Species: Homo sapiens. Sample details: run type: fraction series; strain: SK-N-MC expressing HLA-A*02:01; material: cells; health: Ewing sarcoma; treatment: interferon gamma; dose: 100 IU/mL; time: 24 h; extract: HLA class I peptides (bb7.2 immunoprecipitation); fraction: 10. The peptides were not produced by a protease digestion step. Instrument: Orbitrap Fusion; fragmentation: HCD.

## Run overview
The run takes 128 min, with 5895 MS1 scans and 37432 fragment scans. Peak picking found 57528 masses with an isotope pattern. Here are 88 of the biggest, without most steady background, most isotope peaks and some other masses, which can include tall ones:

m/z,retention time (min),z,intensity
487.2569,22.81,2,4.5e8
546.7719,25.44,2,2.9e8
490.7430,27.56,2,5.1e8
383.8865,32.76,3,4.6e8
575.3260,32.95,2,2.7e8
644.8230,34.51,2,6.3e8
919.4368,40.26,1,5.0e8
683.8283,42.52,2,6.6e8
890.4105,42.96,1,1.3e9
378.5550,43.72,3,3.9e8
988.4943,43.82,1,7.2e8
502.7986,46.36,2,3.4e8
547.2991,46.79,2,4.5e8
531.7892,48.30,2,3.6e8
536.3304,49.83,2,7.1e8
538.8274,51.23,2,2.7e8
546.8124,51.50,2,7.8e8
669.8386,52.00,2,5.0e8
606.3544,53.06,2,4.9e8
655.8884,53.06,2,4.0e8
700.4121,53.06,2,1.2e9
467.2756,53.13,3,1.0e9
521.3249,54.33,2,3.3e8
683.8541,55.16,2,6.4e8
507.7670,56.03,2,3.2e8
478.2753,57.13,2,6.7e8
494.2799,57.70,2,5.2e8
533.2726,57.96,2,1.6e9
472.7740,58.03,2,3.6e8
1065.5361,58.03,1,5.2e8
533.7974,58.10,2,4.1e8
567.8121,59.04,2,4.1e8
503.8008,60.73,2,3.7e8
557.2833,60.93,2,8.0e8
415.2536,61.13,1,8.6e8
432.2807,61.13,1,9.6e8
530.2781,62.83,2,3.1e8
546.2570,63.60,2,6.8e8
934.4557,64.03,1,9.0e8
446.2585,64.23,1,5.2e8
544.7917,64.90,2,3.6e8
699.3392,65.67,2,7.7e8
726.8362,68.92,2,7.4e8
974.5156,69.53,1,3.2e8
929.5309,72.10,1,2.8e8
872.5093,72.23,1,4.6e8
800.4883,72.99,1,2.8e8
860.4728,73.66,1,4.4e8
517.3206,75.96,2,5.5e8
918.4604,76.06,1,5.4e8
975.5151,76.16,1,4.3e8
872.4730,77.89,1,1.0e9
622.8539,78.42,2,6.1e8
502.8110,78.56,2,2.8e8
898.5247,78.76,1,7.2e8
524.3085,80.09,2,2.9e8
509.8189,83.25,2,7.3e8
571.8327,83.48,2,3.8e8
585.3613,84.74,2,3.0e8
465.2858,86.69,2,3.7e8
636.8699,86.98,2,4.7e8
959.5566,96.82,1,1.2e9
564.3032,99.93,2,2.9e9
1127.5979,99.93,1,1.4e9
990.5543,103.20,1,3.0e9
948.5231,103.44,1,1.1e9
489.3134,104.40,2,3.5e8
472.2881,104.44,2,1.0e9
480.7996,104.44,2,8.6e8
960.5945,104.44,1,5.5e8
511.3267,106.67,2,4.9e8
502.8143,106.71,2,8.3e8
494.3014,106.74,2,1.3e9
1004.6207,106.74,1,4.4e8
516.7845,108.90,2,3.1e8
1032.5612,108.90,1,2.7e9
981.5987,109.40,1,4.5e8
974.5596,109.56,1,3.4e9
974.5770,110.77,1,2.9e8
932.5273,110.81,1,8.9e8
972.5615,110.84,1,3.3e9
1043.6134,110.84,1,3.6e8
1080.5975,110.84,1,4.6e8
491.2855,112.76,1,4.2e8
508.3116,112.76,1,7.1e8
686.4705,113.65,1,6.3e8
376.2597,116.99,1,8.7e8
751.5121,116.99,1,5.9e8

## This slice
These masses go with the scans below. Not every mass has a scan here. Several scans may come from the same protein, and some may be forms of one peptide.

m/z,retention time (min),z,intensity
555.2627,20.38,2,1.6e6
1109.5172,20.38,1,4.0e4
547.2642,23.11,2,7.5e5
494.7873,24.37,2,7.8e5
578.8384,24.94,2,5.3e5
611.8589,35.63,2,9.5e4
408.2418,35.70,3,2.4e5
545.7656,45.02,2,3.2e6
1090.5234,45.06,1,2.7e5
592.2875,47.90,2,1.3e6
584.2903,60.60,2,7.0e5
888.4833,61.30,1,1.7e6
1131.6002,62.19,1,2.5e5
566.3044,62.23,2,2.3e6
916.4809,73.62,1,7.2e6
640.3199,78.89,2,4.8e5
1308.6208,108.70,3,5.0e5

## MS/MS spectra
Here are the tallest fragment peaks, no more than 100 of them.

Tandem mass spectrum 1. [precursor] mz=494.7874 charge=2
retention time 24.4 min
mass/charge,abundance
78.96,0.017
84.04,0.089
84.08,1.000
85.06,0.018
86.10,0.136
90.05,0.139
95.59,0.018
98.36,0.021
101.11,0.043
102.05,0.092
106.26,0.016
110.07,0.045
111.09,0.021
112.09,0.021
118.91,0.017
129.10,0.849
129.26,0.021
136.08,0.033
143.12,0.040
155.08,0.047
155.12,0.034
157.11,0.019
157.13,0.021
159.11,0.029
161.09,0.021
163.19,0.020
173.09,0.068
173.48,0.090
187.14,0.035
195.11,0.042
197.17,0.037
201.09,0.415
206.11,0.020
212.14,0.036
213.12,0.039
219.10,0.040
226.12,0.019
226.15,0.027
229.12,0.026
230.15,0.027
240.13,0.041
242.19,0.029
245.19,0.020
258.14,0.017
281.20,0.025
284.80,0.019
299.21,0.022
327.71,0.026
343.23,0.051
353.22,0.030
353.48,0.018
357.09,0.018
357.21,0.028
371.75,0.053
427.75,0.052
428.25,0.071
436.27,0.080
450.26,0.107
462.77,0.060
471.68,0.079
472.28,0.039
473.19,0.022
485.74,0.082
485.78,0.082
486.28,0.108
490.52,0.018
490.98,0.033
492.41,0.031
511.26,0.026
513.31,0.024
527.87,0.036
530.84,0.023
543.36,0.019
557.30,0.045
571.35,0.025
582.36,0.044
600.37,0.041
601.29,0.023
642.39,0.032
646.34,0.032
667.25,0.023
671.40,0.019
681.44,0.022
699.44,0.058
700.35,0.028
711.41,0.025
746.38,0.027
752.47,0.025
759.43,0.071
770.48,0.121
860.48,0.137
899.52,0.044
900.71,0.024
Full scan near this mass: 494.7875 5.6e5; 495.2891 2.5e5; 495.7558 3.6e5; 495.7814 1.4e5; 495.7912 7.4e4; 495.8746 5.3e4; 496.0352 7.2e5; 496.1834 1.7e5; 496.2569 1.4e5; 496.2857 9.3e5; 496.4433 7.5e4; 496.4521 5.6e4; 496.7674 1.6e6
Proposed sequence: KTIKEVAEA (confidence 98%)
From: Mitochondrial 10-formyltetrahydrofolate dehydrogenase (ALDH1L2, Q3SY69)
Interpreted peaks: 90.05 = y1, 219.10 = y2, 646.34 = y6, 759.43 = y7, 860.48 = y8, 230.15 = b2, 343.23 = b3, 600.37 = b5, 699.44 = b6, 770.48 = b7, 899.52 = b8, 450.26 = b8++, 201.09 = y2-H2O, 212.14 = b2-H2O, 213.12 = b2-NH3, 582.36 = b5-H2O, 681.44 = b6-H2O, 752.47 = b7-H2O, 101.11 = a1, 485.78 = prec-H2O++, 486.28 = prec-NH3++, 357.21 = internal KEV, 428.25 = internal KEVA, 472.28 = internal TIKE, 84.04 = immonium E-H2O, 84.08 = immonium K-NH3, 86.10 = immonium L/I, 102.05 = immonium E

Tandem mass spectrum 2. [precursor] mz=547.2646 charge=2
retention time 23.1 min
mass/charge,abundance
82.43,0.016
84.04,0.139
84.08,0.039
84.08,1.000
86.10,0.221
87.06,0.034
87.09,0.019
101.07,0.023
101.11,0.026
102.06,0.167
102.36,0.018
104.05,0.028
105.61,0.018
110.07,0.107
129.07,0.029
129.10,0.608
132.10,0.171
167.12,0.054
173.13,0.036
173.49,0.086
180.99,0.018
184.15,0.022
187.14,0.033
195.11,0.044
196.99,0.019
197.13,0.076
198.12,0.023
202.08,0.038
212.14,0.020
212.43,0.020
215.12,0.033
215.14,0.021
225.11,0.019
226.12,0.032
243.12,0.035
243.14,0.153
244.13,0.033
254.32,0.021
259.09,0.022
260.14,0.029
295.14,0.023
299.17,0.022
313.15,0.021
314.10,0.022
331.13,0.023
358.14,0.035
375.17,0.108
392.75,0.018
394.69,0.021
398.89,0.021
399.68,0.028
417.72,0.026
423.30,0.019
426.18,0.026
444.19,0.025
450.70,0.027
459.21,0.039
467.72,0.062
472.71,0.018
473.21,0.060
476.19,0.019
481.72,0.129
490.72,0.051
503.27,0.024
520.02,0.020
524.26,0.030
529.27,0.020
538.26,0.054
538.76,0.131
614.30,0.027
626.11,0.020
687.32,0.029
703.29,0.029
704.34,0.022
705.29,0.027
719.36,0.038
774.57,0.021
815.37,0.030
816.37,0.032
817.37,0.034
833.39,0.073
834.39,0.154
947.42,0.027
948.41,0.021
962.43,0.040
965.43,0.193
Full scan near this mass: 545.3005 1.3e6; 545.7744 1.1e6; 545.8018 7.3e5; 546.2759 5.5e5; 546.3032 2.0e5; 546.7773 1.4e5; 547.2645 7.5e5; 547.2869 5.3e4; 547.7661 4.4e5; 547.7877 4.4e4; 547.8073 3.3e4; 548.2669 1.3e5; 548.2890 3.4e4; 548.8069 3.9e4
Proposed sequence: KMDKSNEEL (confidence 99%)
From: Laminin subunit beta-1 (LAMB1, P07942)
Interpreted peaks: 132.10 = y1, 719.36 = y6, 834.39 = y7, 965.43 = y8, 260.14 = b2, 375.17 = b3, 503.27 = b4, 704.34 = b6, 833.39 = b7, 962.43 = b8, 481.72 = b8++, 243.14 = y2-H2O, 816.37 = y7-H2O, 817.37 = y7-NH3, 947.42 = y8-H2O, 948.41 = y8-NH3, 358.14 = b3-NH3, 687.32 = b6-NH3, 815.37 = b7-H2O, 472.71 = b8-H2O++, 473.21 = b8-NH3++, 101.11 = a1, 538.26 = prec-H2O++, 538.76 = prec-NH3++, 331.13 = internal SNE, 84.04 = immonium E-H2O, 84.08 = immonium K-NH3, 86.10 = immonium L/I, 87.06 = immonium N, 102.06 = immonium E, 104.05 = immonium M

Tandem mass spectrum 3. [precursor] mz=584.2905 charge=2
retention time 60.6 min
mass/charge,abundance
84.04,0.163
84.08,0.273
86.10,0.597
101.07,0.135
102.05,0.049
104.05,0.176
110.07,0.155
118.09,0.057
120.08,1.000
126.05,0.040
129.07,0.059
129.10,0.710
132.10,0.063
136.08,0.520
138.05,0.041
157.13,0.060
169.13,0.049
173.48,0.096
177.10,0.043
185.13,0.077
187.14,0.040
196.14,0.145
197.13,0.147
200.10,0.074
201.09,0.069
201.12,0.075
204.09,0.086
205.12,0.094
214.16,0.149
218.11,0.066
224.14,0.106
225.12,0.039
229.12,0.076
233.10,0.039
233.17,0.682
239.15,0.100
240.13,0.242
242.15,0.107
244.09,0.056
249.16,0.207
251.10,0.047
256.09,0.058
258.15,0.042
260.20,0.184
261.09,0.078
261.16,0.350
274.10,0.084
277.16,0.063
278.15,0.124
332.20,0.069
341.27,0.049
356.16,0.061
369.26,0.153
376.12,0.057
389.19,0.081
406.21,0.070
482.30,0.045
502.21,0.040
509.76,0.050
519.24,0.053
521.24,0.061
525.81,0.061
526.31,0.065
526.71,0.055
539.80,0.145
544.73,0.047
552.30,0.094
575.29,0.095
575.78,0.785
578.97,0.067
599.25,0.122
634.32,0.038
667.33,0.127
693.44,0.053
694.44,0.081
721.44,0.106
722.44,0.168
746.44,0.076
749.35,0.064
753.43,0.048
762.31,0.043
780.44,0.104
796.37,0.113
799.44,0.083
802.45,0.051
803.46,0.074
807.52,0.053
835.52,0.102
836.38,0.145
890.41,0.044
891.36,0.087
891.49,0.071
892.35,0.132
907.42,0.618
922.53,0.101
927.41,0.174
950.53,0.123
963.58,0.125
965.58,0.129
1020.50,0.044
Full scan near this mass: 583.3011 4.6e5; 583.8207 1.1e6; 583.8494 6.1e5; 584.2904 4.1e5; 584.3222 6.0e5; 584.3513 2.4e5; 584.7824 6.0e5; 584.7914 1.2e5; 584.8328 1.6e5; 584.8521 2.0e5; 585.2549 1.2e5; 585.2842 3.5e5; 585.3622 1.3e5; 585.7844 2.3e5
Proposed sequence: FLASDLDQKM (confidence 99%)
From: Small subunit processome component 20 homolog (UTP20, O75691)
Interpreted peaks: 278.15 = y2, 406.21 = y3, 521.24 = y4, 634.32 = y5, 749.35 = y6, 836.38 = y7, 907.42 = y8, 1020.50 = y9, 261.16 = b2, 332.20 = b3, 509.76 = b9++, 389.19 = y3-NH3, 233.17 = a2, 575.29 = prec-H2O++, 575.78 = prec-NH3++, 256.09 = internal ASD-H2O, 274.10 = internal ASD, 84.04 = immonium Q-NH3, 84.08 = immonium K-NH3, 86.10 = immonium L/I, 101.07 = immonium Q, 104.05 = immonium M, 120.08 = immonium F

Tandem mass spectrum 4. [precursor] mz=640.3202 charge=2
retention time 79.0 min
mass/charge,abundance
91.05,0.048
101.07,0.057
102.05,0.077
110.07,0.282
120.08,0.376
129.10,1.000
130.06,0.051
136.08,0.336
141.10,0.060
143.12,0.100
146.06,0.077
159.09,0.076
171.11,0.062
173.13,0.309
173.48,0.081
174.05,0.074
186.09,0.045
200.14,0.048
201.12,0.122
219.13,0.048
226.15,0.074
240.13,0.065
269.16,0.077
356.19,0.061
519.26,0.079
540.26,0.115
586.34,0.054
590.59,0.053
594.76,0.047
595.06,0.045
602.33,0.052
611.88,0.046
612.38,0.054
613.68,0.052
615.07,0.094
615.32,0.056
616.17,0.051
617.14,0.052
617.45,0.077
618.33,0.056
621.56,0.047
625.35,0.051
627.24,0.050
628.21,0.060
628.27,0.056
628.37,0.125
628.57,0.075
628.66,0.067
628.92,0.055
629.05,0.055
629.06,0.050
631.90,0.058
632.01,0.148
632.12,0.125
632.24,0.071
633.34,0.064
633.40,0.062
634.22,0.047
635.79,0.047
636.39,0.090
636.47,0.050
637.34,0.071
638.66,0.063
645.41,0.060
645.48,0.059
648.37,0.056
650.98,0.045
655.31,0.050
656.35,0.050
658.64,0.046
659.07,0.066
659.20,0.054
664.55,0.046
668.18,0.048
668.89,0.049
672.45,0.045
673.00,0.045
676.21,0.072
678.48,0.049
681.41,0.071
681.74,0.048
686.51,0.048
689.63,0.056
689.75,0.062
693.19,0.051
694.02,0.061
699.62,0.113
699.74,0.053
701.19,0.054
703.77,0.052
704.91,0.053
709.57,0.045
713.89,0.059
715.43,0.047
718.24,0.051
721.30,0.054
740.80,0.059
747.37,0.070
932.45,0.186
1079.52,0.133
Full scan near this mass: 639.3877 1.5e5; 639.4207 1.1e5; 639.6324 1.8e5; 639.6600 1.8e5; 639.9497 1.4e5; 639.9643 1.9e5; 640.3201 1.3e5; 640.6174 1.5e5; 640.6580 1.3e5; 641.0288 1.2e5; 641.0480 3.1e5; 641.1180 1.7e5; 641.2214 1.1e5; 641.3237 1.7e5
Proposed sequence: SLFGQEVYSHL (confidence 99%)
From: Mitochondrial 10-formyltetrahydrofolate dehydrogenase (ALDH1L2, Q3SY69)
Interpreted peaks: 269.16 = y2, 356.19 = y3, 519.26 = y4, 618.33 = y5, 747.37 = y6, 932.45 = y8, 1079.52 = y9, 540.26 = y9++, 201.12 = b2, 173.13 = a2, 101.07 = immonium Q, 102.05 = immonium E, 110.07 = immonium H, 120.08 = immonium F, 136.08 = immonium Y

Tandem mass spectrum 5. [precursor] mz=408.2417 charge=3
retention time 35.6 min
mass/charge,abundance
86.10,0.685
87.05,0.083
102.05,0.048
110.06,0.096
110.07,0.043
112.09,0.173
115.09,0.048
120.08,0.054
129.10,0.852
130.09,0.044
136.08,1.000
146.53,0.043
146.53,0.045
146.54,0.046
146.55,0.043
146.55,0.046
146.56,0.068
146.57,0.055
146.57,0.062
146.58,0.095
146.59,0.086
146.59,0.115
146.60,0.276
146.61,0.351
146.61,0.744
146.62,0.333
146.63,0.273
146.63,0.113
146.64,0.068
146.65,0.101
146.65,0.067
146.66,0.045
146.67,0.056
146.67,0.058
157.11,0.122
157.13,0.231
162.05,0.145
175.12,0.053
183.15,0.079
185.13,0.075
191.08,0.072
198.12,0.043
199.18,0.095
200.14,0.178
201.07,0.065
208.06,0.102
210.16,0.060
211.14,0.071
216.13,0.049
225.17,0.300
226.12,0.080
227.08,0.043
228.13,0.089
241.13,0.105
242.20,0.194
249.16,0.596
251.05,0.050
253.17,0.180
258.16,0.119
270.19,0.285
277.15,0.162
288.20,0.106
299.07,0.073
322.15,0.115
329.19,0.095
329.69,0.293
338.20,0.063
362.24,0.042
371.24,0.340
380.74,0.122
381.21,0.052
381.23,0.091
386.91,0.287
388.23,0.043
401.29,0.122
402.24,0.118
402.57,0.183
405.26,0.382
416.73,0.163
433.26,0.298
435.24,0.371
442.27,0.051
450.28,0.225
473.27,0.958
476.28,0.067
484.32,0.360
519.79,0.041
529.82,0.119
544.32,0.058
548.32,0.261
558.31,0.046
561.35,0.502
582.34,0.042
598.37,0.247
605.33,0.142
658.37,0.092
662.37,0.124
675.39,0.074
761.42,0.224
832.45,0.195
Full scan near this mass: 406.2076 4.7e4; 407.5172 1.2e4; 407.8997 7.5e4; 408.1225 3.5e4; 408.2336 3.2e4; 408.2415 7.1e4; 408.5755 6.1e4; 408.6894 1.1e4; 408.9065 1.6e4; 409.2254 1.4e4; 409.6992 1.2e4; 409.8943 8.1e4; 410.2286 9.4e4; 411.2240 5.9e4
Proposed sequence: RLYKNIIRM(ox) (confidence 99%)
From: Tubulin polyglutamylase TTLL5 (TTLL5, Q6EMB2)
Interpreted peaks: 322.15 = y2, 435.24 = y3, 548.32 = y4, 662.37 = y5, 270.19 = b2, 433.26 = b3, 561.35 = b4, 675.39 = b5, 338.20 = b5++, 102.05 = y1-CH4SO, 258.16 = y2-CH4SO, 371.24 = y3-CH4SO, 484.32 = y4-CH4SO, 598.37 = y5-CH4SO, 253.17 = b2-NH3, 544.32 = b4-NH3, 658.37 = b5-NH3, 329.19 = b5-H2O++, 329.69 = b5-NH3++, 242.20 = a2, 405.26 = a3, 386.91 = prec-CH4SO+++, 402.24 = prec-H2O+++, 402.57 = prec-NH3+++, 86.10 = immonium L/I, 87.05 = immonium N, 112.09 = immonium R-NH3, 136.08 = immonium Y

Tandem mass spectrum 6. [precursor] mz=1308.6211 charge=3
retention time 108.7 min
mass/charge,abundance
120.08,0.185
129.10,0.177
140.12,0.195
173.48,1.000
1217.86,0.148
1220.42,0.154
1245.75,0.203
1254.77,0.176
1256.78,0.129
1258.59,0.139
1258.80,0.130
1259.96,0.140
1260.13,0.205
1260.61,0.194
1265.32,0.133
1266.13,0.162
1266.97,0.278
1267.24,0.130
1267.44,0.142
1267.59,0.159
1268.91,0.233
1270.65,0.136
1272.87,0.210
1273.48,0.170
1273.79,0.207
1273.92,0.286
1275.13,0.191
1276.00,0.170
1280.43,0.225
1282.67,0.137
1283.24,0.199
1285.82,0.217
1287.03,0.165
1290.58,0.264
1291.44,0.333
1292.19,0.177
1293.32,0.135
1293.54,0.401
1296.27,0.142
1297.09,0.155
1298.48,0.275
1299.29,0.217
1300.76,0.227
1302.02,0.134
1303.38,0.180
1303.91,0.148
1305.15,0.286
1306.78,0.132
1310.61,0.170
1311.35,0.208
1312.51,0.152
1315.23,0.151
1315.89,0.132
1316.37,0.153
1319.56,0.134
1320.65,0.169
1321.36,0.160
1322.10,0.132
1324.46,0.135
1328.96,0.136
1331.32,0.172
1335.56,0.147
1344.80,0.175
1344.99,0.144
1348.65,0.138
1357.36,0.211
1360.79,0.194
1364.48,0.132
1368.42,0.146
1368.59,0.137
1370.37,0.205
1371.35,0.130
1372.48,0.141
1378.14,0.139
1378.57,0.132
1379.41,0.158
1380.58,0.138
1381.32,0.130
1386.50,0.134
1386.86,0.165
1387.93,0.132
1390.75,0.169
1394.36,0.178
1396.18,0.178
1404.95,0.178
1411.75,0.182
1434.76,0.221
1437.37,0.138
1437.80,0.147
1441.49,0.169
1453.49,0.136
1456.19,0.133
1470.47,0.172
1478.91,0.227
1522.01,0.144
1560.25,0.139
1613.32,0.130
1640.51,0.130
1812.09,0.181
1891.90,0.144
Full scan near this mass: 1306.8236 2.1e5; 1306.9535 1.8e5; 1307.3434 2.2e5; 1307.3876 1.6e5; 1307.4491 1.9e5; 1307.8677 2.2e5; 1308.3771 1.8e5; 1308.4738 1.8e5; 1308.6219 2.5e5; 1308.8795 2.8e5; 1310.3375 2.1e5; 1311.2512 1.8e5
Proposed sequence: no reliable match

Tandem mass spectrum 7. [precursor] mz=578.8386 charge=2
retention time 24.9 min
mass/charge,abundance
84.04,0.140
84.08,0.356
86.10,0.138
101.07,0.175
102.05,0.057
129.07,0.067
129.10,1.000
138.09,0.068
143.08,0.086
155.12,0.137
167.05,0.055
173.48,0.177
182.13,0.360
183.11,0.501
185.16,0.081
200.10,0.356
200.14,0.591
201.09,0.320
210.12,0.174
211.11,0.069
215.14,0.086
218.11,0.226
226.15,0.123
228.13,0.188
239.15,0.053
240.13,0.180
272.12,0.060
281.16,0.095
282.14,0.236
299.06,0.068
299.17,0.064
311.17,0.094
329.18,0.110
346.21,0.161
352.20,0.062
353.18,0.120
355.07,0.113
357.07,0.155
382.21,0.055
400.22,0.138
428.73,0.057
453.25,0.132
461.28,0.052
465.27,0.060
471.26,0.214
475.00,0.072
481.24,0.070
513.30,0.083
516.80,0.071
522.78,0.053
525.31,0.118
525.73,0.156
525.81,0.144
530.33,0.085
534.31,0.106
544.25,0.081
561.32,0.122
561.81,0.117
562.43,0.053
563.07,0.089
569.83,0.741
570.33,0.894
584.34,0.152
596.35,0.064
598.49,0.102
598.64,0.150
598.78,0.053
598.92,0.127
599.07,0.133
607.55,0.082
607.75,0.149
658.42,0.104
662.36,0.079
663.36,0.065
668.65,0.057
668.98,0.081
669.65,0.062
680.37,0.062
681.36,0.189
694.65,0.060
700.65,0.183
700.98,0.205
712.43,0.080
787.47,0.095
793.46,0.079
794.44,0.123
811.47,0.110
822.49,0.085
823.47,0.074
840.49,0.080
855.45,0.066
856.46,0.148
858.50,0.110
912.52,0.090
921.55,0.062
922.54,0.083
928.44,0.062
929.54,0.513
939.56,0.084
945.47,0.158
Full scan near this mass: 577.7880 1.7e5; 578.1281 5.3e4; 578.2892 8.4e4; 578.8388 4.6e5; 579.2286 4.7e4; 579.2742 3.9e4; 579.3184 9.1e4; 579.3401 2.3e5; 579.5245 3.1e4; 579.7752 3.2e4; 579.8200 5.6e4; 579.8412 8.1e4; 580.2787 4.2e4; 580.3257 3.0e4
Proposed sequence: QVAAEKAIKQA (confidence 99%)
From: Laminin subunit beta-1 (LAMB1, P07942)
Interpreted peaks: 218.11 = y2, 346.21 = y3, 530.33 = y5, 658.42 = y6, 787.47 = y7, 858.50 = y8, 929.54 = y9, 465.27 = y9++, 228.13 = b2, 299.17 = b3, 811.47 = b8, 939.56 = b9, 534.31 = b10++, 200.10 = y2-H2O, 201.09 = y2-NH3, 329.18 = y3-NH3, 513.30 = y5-NH3, 840.49 = y8-H2O, 912.52 = y9-NH3, 210.12 = b2-H2O, 211.11 = b2-NH3, 281.16 = b3-H2O, 282.14 = b3-NH3, 352.20 = b4-H2O, 353.18 = b4-NH3, 481.24 = b5-H2O, 680.37 = b7-H2O, 681.36 = b7-NH3, 793.46 = b8-H2O, 794.44 = b8-NH3, 921.55 = b9-H2O, 922.54 = b9-NH3, 461.28 = b9-H2O++, 525.31 = b10-H2O++, 101.07 = a1, 200.14 = a2, 569.83 = prec-H2O++, 570.33 = prec-NH3++, 143.08 = internal AA, 272.12 = internal AAE, 400.22 = internal AAEK, 84.04 = immonium E-H2O, 84.08 = immonium K-NH3, 86.10 = immonium L/I, 102.05 = immonium E, 525.81 = b10-H2O++ iso1

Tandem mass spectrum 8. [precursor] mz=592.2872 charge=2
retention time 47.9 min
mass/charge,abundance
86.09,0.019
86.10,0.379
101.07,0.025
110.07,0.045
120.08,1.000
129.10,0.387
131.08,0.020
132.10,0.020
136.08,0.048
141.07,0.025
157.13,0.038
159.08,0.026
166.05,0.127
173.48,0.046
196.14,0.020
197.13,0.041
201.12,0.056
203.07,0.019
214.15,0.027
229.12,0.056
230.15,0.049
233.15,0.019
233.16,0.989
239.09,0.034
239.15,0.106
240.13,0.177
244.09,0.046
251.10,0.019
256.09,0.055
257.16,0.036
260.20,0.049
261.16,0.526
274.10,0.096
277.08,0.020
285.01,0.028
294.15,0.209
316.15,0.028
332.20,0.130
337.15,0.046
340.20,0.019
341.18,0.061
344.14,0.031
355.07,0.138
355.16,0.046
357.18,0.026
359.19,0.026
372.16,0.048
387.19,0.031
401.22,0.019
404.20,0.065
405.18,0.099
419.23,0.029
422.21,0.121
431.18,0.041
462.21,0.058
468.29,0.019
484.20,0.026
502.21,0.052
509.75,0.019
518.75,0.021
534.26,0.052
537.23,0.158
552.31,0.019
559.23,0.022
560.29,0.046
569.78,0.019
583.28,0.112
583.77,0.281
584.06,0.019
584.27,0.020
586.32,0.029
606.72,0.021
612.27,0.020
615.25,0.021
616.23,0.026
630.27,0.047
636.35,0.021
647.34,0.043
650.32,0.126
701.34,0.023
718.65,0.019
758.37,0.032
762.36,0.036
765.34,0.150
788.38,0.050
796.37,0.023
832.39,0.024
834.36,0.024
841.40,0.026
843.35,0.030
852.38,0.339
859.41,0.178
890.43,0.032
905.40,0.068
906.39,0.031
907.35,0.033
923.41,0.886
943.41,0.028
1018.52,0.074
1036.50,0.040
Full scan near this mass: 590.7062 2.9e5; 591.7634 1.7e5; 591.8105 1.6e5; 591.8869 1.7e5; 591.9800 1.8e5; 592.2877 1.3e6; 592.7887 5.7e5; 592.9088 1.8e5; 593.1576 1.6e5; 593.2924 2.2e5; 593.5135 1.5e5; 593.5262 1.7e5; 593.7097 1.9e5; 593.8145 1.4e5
Against scan 3, this peptide measures about 15.99 Da heavier. Shared peaks include that scan's b2 and b3. Shifted by that mass: that scan's y2 to 294.15, y3 to 422.21, y4 to 537.23, y5 to 650.32, y6 to 765.34.
Proposed sequence: FLASDLDQKM(ox) (confidence 99%)
From: Small subunit processome component 20 homolog (UTP20, O75691)
Interpreted peaks: 166.05 = y1, 294.15 = y2, 422.21 = y3, 537.23 = y4, 650.32 = y5, 765.34 = y6, 852.38 = y7, 923.41 = y8, 462.21 = y8++, 1036.50 = y9, 518.75 = y9++, 261.16 = b2, 332.20 = b3, 419.23 = b4, 534.26 = b5, 647.34 = b6, 762.36 = b7, 890.43 = b8, 1018.52 = b9, 230.15 = y2-CH4SO, 404.20 = y3-H2O, 405.18 = y3-NH3, 586.32 = y5-CH4SO, 701.34 = y6-CH4SO, 788.38 = y7-CH4SO, 834.36 = y7-H2O, 859.41 = y8-CH4SO, 905.40 = y8-H2O, 906.39 = y8-NH3, 509.75 = y9-H2O++, 401.22 = b4-H2O, 233.16 = a2, 560.29 = prec-CH4SO++, 583.28 = prec-H2O++, 583.77 = prec-NH3++, 131.08 = internal AS-CO, 141.07 = internal AS-H2O, 159.08 = internal AS, 201.12 = internal DL-CO, 203.07 = internal SD, 229.12 = internal DL, 244.09 = internal DQ, 256.09 = internal ASD-H2O, 257.16 = internal QK, 274.10 = internal ASD, 316.15 = internal SDL, 344.14 = internal DLD, 357.18 = internal LDQ, 387.19 = internal LASD, 431.18 = internal SDLD, 86.10 = immonium L/I, 101.07 = immonium Q, 120.08 = immonium F

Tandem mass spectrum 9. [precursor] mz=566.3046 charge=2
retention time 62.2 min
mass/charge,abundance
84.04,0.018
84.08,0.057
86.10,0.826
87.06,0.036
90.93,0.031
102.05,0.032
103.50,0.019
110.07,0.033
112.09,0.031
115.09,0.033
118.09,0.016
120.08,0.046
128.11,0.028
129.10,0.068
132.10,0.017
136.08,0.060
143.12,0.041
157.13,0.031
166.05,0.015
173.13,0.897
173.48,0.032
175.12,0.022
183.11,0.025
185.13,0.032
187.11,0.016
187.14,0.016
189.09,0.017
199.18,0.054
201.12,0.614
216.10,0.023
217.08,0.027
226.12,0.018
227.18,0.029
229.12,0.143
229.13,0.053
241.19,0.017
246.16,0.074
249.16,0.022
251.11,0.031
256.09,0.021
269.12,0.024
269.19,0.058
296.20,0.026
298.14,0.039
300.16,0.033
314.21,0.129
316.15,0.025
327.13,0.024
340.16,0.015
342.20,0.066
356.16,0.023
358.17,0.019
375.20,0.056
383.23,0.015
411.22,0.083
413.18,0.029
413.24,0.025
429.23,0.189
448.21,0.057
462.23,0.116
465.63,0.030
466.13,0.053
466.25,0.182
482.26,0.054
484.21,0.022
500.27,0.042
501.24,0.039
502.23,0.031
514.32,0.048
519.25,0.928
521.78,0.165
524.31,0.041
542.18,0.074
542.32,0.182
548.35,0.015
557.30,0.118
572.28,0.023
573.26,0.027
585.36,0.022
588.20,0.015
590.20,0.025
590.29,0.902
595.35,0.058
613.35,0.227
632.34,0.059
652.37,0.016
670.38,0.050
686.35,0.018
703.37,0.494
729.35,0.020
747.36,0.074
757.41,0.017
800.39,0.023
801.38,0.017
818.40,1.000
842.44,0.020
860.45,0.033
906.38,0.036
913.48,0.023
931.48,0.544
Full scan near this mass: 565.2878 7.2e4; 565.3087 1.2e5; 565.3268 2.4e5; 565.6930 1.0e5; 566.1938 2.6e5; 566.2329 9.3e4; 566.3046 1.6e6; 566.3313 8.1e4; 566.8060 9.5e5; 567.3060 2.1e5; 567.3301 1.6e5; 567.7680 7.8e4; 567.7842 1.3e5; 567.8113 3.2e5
Proposed sequence: SLIDLAGSERA (confidence 99%)
From: Kinesin-like protein KIF18A (KIF18A, Q8NI77) (or a close relative)
Interpreted peaks: 246.16 = y2, 375.20 = y3, 462.23 = y4, 519.25 = y5, 590.29 = y6, 703.37 = y7, 818.40 = y8, 931.48 = y9, 466.25 = y9++, 201.12 = b2, 314.21 = b3, 429.23 = b4, 542.32 = b5, 613.35 = b6, 670.38 = b7, 757.41 = b8, 521.78 = b10++, 229.13 = y2-NH3, 358.17 = y3-NH3, 501.24 = y5-H2O, 502.23 = y5-NH3, 572.28 = y6-H2O, 573.26 = y6-NH3, 686.35 = y7-NH3, 800.39 = y8-H2O, 801.38 = y8-NH3, 913.48 = y9-H2O, 183.11 = b2-H2O, 296.20 = b3-H2O, 411.22 = b4-H2O, 524.31 = b5-H2O, 595.35 = b6-H2O, 652.37 = b7-H2O, 173.13 = a2, 514.32 = a5, 585.36 = a6, 557.30 = prec-H2O++, 157.13 = internal LA-CO, 185.13 = internal LA, 189.09 = internal SE-CO, 199.18 = internal LI-CO, 216.10 = internal AGS, 217.08 = internal SE, 227.18 = internal LI, 229.12 = internal ID, 300.16 = internal DLA, 342.20 = internal LID, 413.24 = internal IDLA, 84.04 = immonium E-H2O, 86.10 = immonium L/I, 102.05 = immonium E, 112.09 = immonium R-NH3

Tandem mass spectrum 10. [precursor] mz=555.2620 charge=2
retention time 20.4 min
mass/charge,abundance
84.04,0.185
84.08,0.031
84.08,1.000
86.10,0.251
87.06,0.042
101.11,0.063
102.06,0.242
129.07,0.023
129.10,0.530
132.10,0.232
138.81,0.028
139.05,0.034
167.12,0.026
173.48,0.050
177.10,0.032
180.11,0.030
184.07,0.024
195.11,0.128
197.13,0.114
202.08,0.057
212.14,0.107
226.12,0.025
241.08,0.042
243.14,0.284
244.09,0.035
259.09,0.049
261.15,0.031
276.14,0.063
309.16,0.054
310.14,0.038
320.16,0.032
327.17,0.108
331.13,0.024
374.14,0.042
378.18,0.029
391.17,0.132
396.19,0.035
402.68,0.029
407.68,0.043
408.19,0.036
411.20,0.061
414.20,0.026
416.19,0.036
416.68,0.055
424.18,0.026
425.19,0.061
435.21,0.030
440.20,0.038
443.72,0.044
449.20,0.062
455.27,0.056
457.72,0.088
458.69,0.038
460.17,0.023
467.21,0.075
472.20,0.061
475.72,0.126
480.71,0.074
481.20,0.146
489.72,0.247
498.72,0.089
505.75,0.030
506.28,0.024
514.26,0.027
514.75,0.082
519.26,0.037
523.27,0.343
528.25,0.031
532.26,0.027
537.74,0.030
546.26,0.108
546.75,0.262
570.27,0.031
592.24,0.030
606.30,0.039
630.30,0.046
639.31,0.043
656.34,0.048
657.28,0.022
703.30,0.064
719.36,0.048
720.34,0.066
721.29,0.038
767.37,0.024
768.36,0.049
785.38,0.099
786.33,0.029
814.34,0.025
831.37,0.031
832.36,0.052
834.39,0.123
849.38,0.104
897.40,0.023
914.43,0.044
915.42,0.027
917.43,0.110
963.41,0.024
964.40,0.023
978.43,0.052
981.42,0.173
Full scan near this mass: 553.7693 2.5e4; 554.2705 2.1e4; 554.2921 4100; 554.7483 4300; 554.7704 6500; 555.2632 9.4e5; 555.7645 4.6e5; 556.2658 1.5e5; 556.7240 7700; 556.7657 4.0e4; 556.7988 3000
Relative to scan 2, this peptide measures about 15.99 Da heavier. Shared peaks include scan 2's y1, y6 and y7. Moved by the same mass: that scan's b2 to 276.14, b3 to 391.17, b4 to 519.26, b6 to 720.34, b7 to 849.38.
Proposed sequence: KM(ox)DKSNEEL (confidence 99%)
From: Laminin subunit beta-1 (LAMB1, P07942)
Interpreted peaks: 132.10 = y1, 261.15 = y2, 719.36 = y6, 834.39 = y7, 981.42 = y8, 276.14 = b2, 391.17 = b3, 519.26 = b4, 606.30 = b5, 720.34 = b6, 849.38 = b7, 425.19 = b7++, 978.43 = b8, 489.72 = b8++, 243.14 = y2-H2O, 917.43 = y8-CH4SO, 963.41 = y8-H2O, 964.40 = y8-NH3, 212.14 = b2-CH4SO, 327.17 = b3-CH4SO, 374.14 = b3-NH3, 455.27 = b4-CH4SO, 656.34 = b6-CH4SO, 785.38 = b7-CH4SO, 831.37 = b7-H2O, 832.36 = b7-NH3, 416.19 = b7-H2O++, 416.68 = b7-NH3++, 914.43 = b8-CH4SO, 480.71 = b8-H2O++, 481.20 = b8-NH3++, 101.11 = a1, 523.27 = prec-CH4SO++, 546.26 = prec-H2O++, 546.75 = prec-NH3++, 331.13 = internal SNE, 460.17 = internal SNEE, 84.04 = immonium E-H2O, 84.08 = immonium K-NH3, 86.10 = immonium L/I, 87.06 = immonium N, 102.06 = immonium E

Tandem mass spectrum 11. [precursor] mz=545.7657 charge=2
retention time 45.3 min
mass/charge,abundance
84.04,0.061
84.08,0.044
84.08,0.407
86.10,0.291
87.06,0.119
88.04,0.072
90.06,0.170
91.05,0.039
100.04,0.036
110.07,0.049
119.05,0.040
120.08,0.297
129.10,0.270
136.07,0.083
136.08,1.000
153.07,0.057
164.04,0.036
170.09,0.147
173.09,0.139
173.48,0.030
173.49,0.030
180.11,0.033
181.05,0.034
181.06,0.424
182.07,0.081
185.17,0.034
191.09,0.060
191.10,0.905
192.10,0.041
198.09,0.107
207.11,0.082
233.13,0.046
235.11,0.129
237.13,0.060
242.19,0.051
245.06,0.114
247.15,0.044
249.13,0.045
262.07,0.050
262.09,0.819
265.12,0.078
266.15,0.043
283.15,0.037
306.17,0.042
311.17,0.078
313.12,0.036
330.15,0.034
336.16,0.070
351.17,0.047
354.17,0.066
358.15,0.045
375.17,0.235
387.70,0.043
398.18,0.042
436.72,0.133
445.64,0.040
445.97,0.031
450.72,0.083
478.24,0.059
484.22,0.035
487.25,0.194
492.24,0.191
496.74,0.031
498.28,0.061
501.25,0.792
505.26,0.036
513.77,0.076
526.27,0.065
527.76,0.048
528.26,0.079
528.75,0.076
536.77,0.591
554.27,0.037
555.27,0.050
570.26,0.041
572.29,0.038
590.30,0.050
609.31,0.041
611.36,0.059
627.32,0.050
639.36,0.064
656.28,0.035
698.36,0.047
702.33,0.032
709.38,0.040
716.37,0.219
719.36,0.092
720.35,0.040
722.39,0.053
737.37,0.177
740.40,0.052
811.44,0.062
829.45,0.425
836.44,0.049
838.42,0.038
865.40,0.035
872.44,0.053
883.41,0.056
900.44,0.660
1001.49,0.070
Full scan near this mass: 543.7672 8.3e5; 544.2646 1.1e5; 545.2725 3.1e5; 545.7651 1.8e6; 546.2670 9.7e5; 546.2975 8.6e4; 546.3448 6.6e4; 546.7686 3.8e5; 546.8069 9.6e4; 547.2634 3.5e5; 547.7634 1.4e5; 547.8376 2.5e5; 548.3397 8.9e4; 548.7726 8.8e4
Proposed sequence: NM(ox)IKSFYTA (confidence 99%)
From: Vacuolar protein sorting-associated protein VTA1 homolog (VTA1, Q9NP79)
Interpreted peaks: 90.06 = y1, 191.10 = y2, 354.17 = y3, 716.37 = y6, 829.45 = y7, 262.09 = b2, 375.17 = b3, 590.30 = b5, 737.37 = b6, 900.44 = b7, 450.72 = b7++, 1001.49 = b8, 501.25 = b8++, 173.09 = y2-H2O, 336.16 = y3-H2O, 570.26 = y5-H2O, 698.36 = y6-H2O, 811.44 = y7-H2O, 198.09 = b2-CH4SO, 245.06 = b2-NH3, 311.17 = b3-CH4SO, 358.15 = b3-NH3, 572.29 = b5-H2O, 719.36 = b6-H2O, 836.44 = b7-CH4SO, 883.41 = b7-NH3, 492.24 = b8-H2O++, 87.06 = a1, 709.38 = a6, 872.44 = a7, 513.77 = prec-CH4SO++, 536.77 = prec-H2O++, 207.11 = internal SF-CO, 235.11 = internal SF, 237.13 = internal YT-CO, 242.19 = internal IK, 265.12 = internal YT, 398.18 = internal SFY, 526.27 = internal KSFY, 84.08 = immonium K-NH3, 86.10 = immonium L/I, 120.08 = immonium F, 136.08 = immonium Y

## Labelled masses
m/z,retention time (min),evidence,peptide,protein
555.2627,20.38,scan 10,KM(ox)DKSNEEL,LAMB1
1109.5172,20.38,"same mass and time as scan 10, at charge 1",KM(ox)DKSNEEL,LAMB1
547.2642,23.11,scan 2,KMDKSNEEL,LAMB1
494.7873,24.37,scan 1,KTIKEVAEA,ALDH1L2
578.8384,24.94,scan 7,QVAAEKAIKQA,LAMB1
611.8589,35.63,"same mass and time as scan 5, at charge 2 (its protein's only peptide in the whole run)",RLYKNIIRM(ox),TTLL5 (rests on one peptide)
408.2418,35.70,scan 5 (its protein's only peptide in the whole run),RLYKNIIRM(ox),TTLL5 (rests on one peptide)
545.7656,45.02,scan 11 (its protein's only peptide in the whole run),NM(ox)IKSFYTA,VTA1 (rests on one peptide)
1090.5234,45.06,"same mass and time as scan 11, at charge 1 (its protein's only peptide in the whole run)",NM(ox)IKSFYTA,VTA1 (rests on one peptide)
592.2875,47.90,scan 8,FLASDLDQKM(ox),UTP20
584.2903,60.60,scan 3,FLASDLDQKM,UTP20
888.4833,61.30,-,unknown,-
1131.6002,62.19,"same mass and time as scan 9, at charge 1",SLIDLAGSERA,KIF18A (or a close relative)
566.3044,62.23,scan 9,SLIDLAGSERA,KIF18A (or a close relative)
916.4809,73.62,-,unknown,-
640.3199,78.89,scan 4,SLFGQEVYSHL,ALDH1L2
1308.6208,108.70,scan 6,unknown,-

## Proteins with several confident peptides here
- Scans 1 and 4: 2 peptides of Mitochondrial 10-formyltetrahydrofolate dehydrogenase (ALDH1L2, Q3SY69). These scans cover residues 31-41 and 86-94 of its 923 residues.
- Scans 2, 7 and 10: 2 peptides of Laminin subunit beta-1 (LAMB1, P07942). These scans cover residues 1492-1500 and 1606-1616 of its 1786 residues.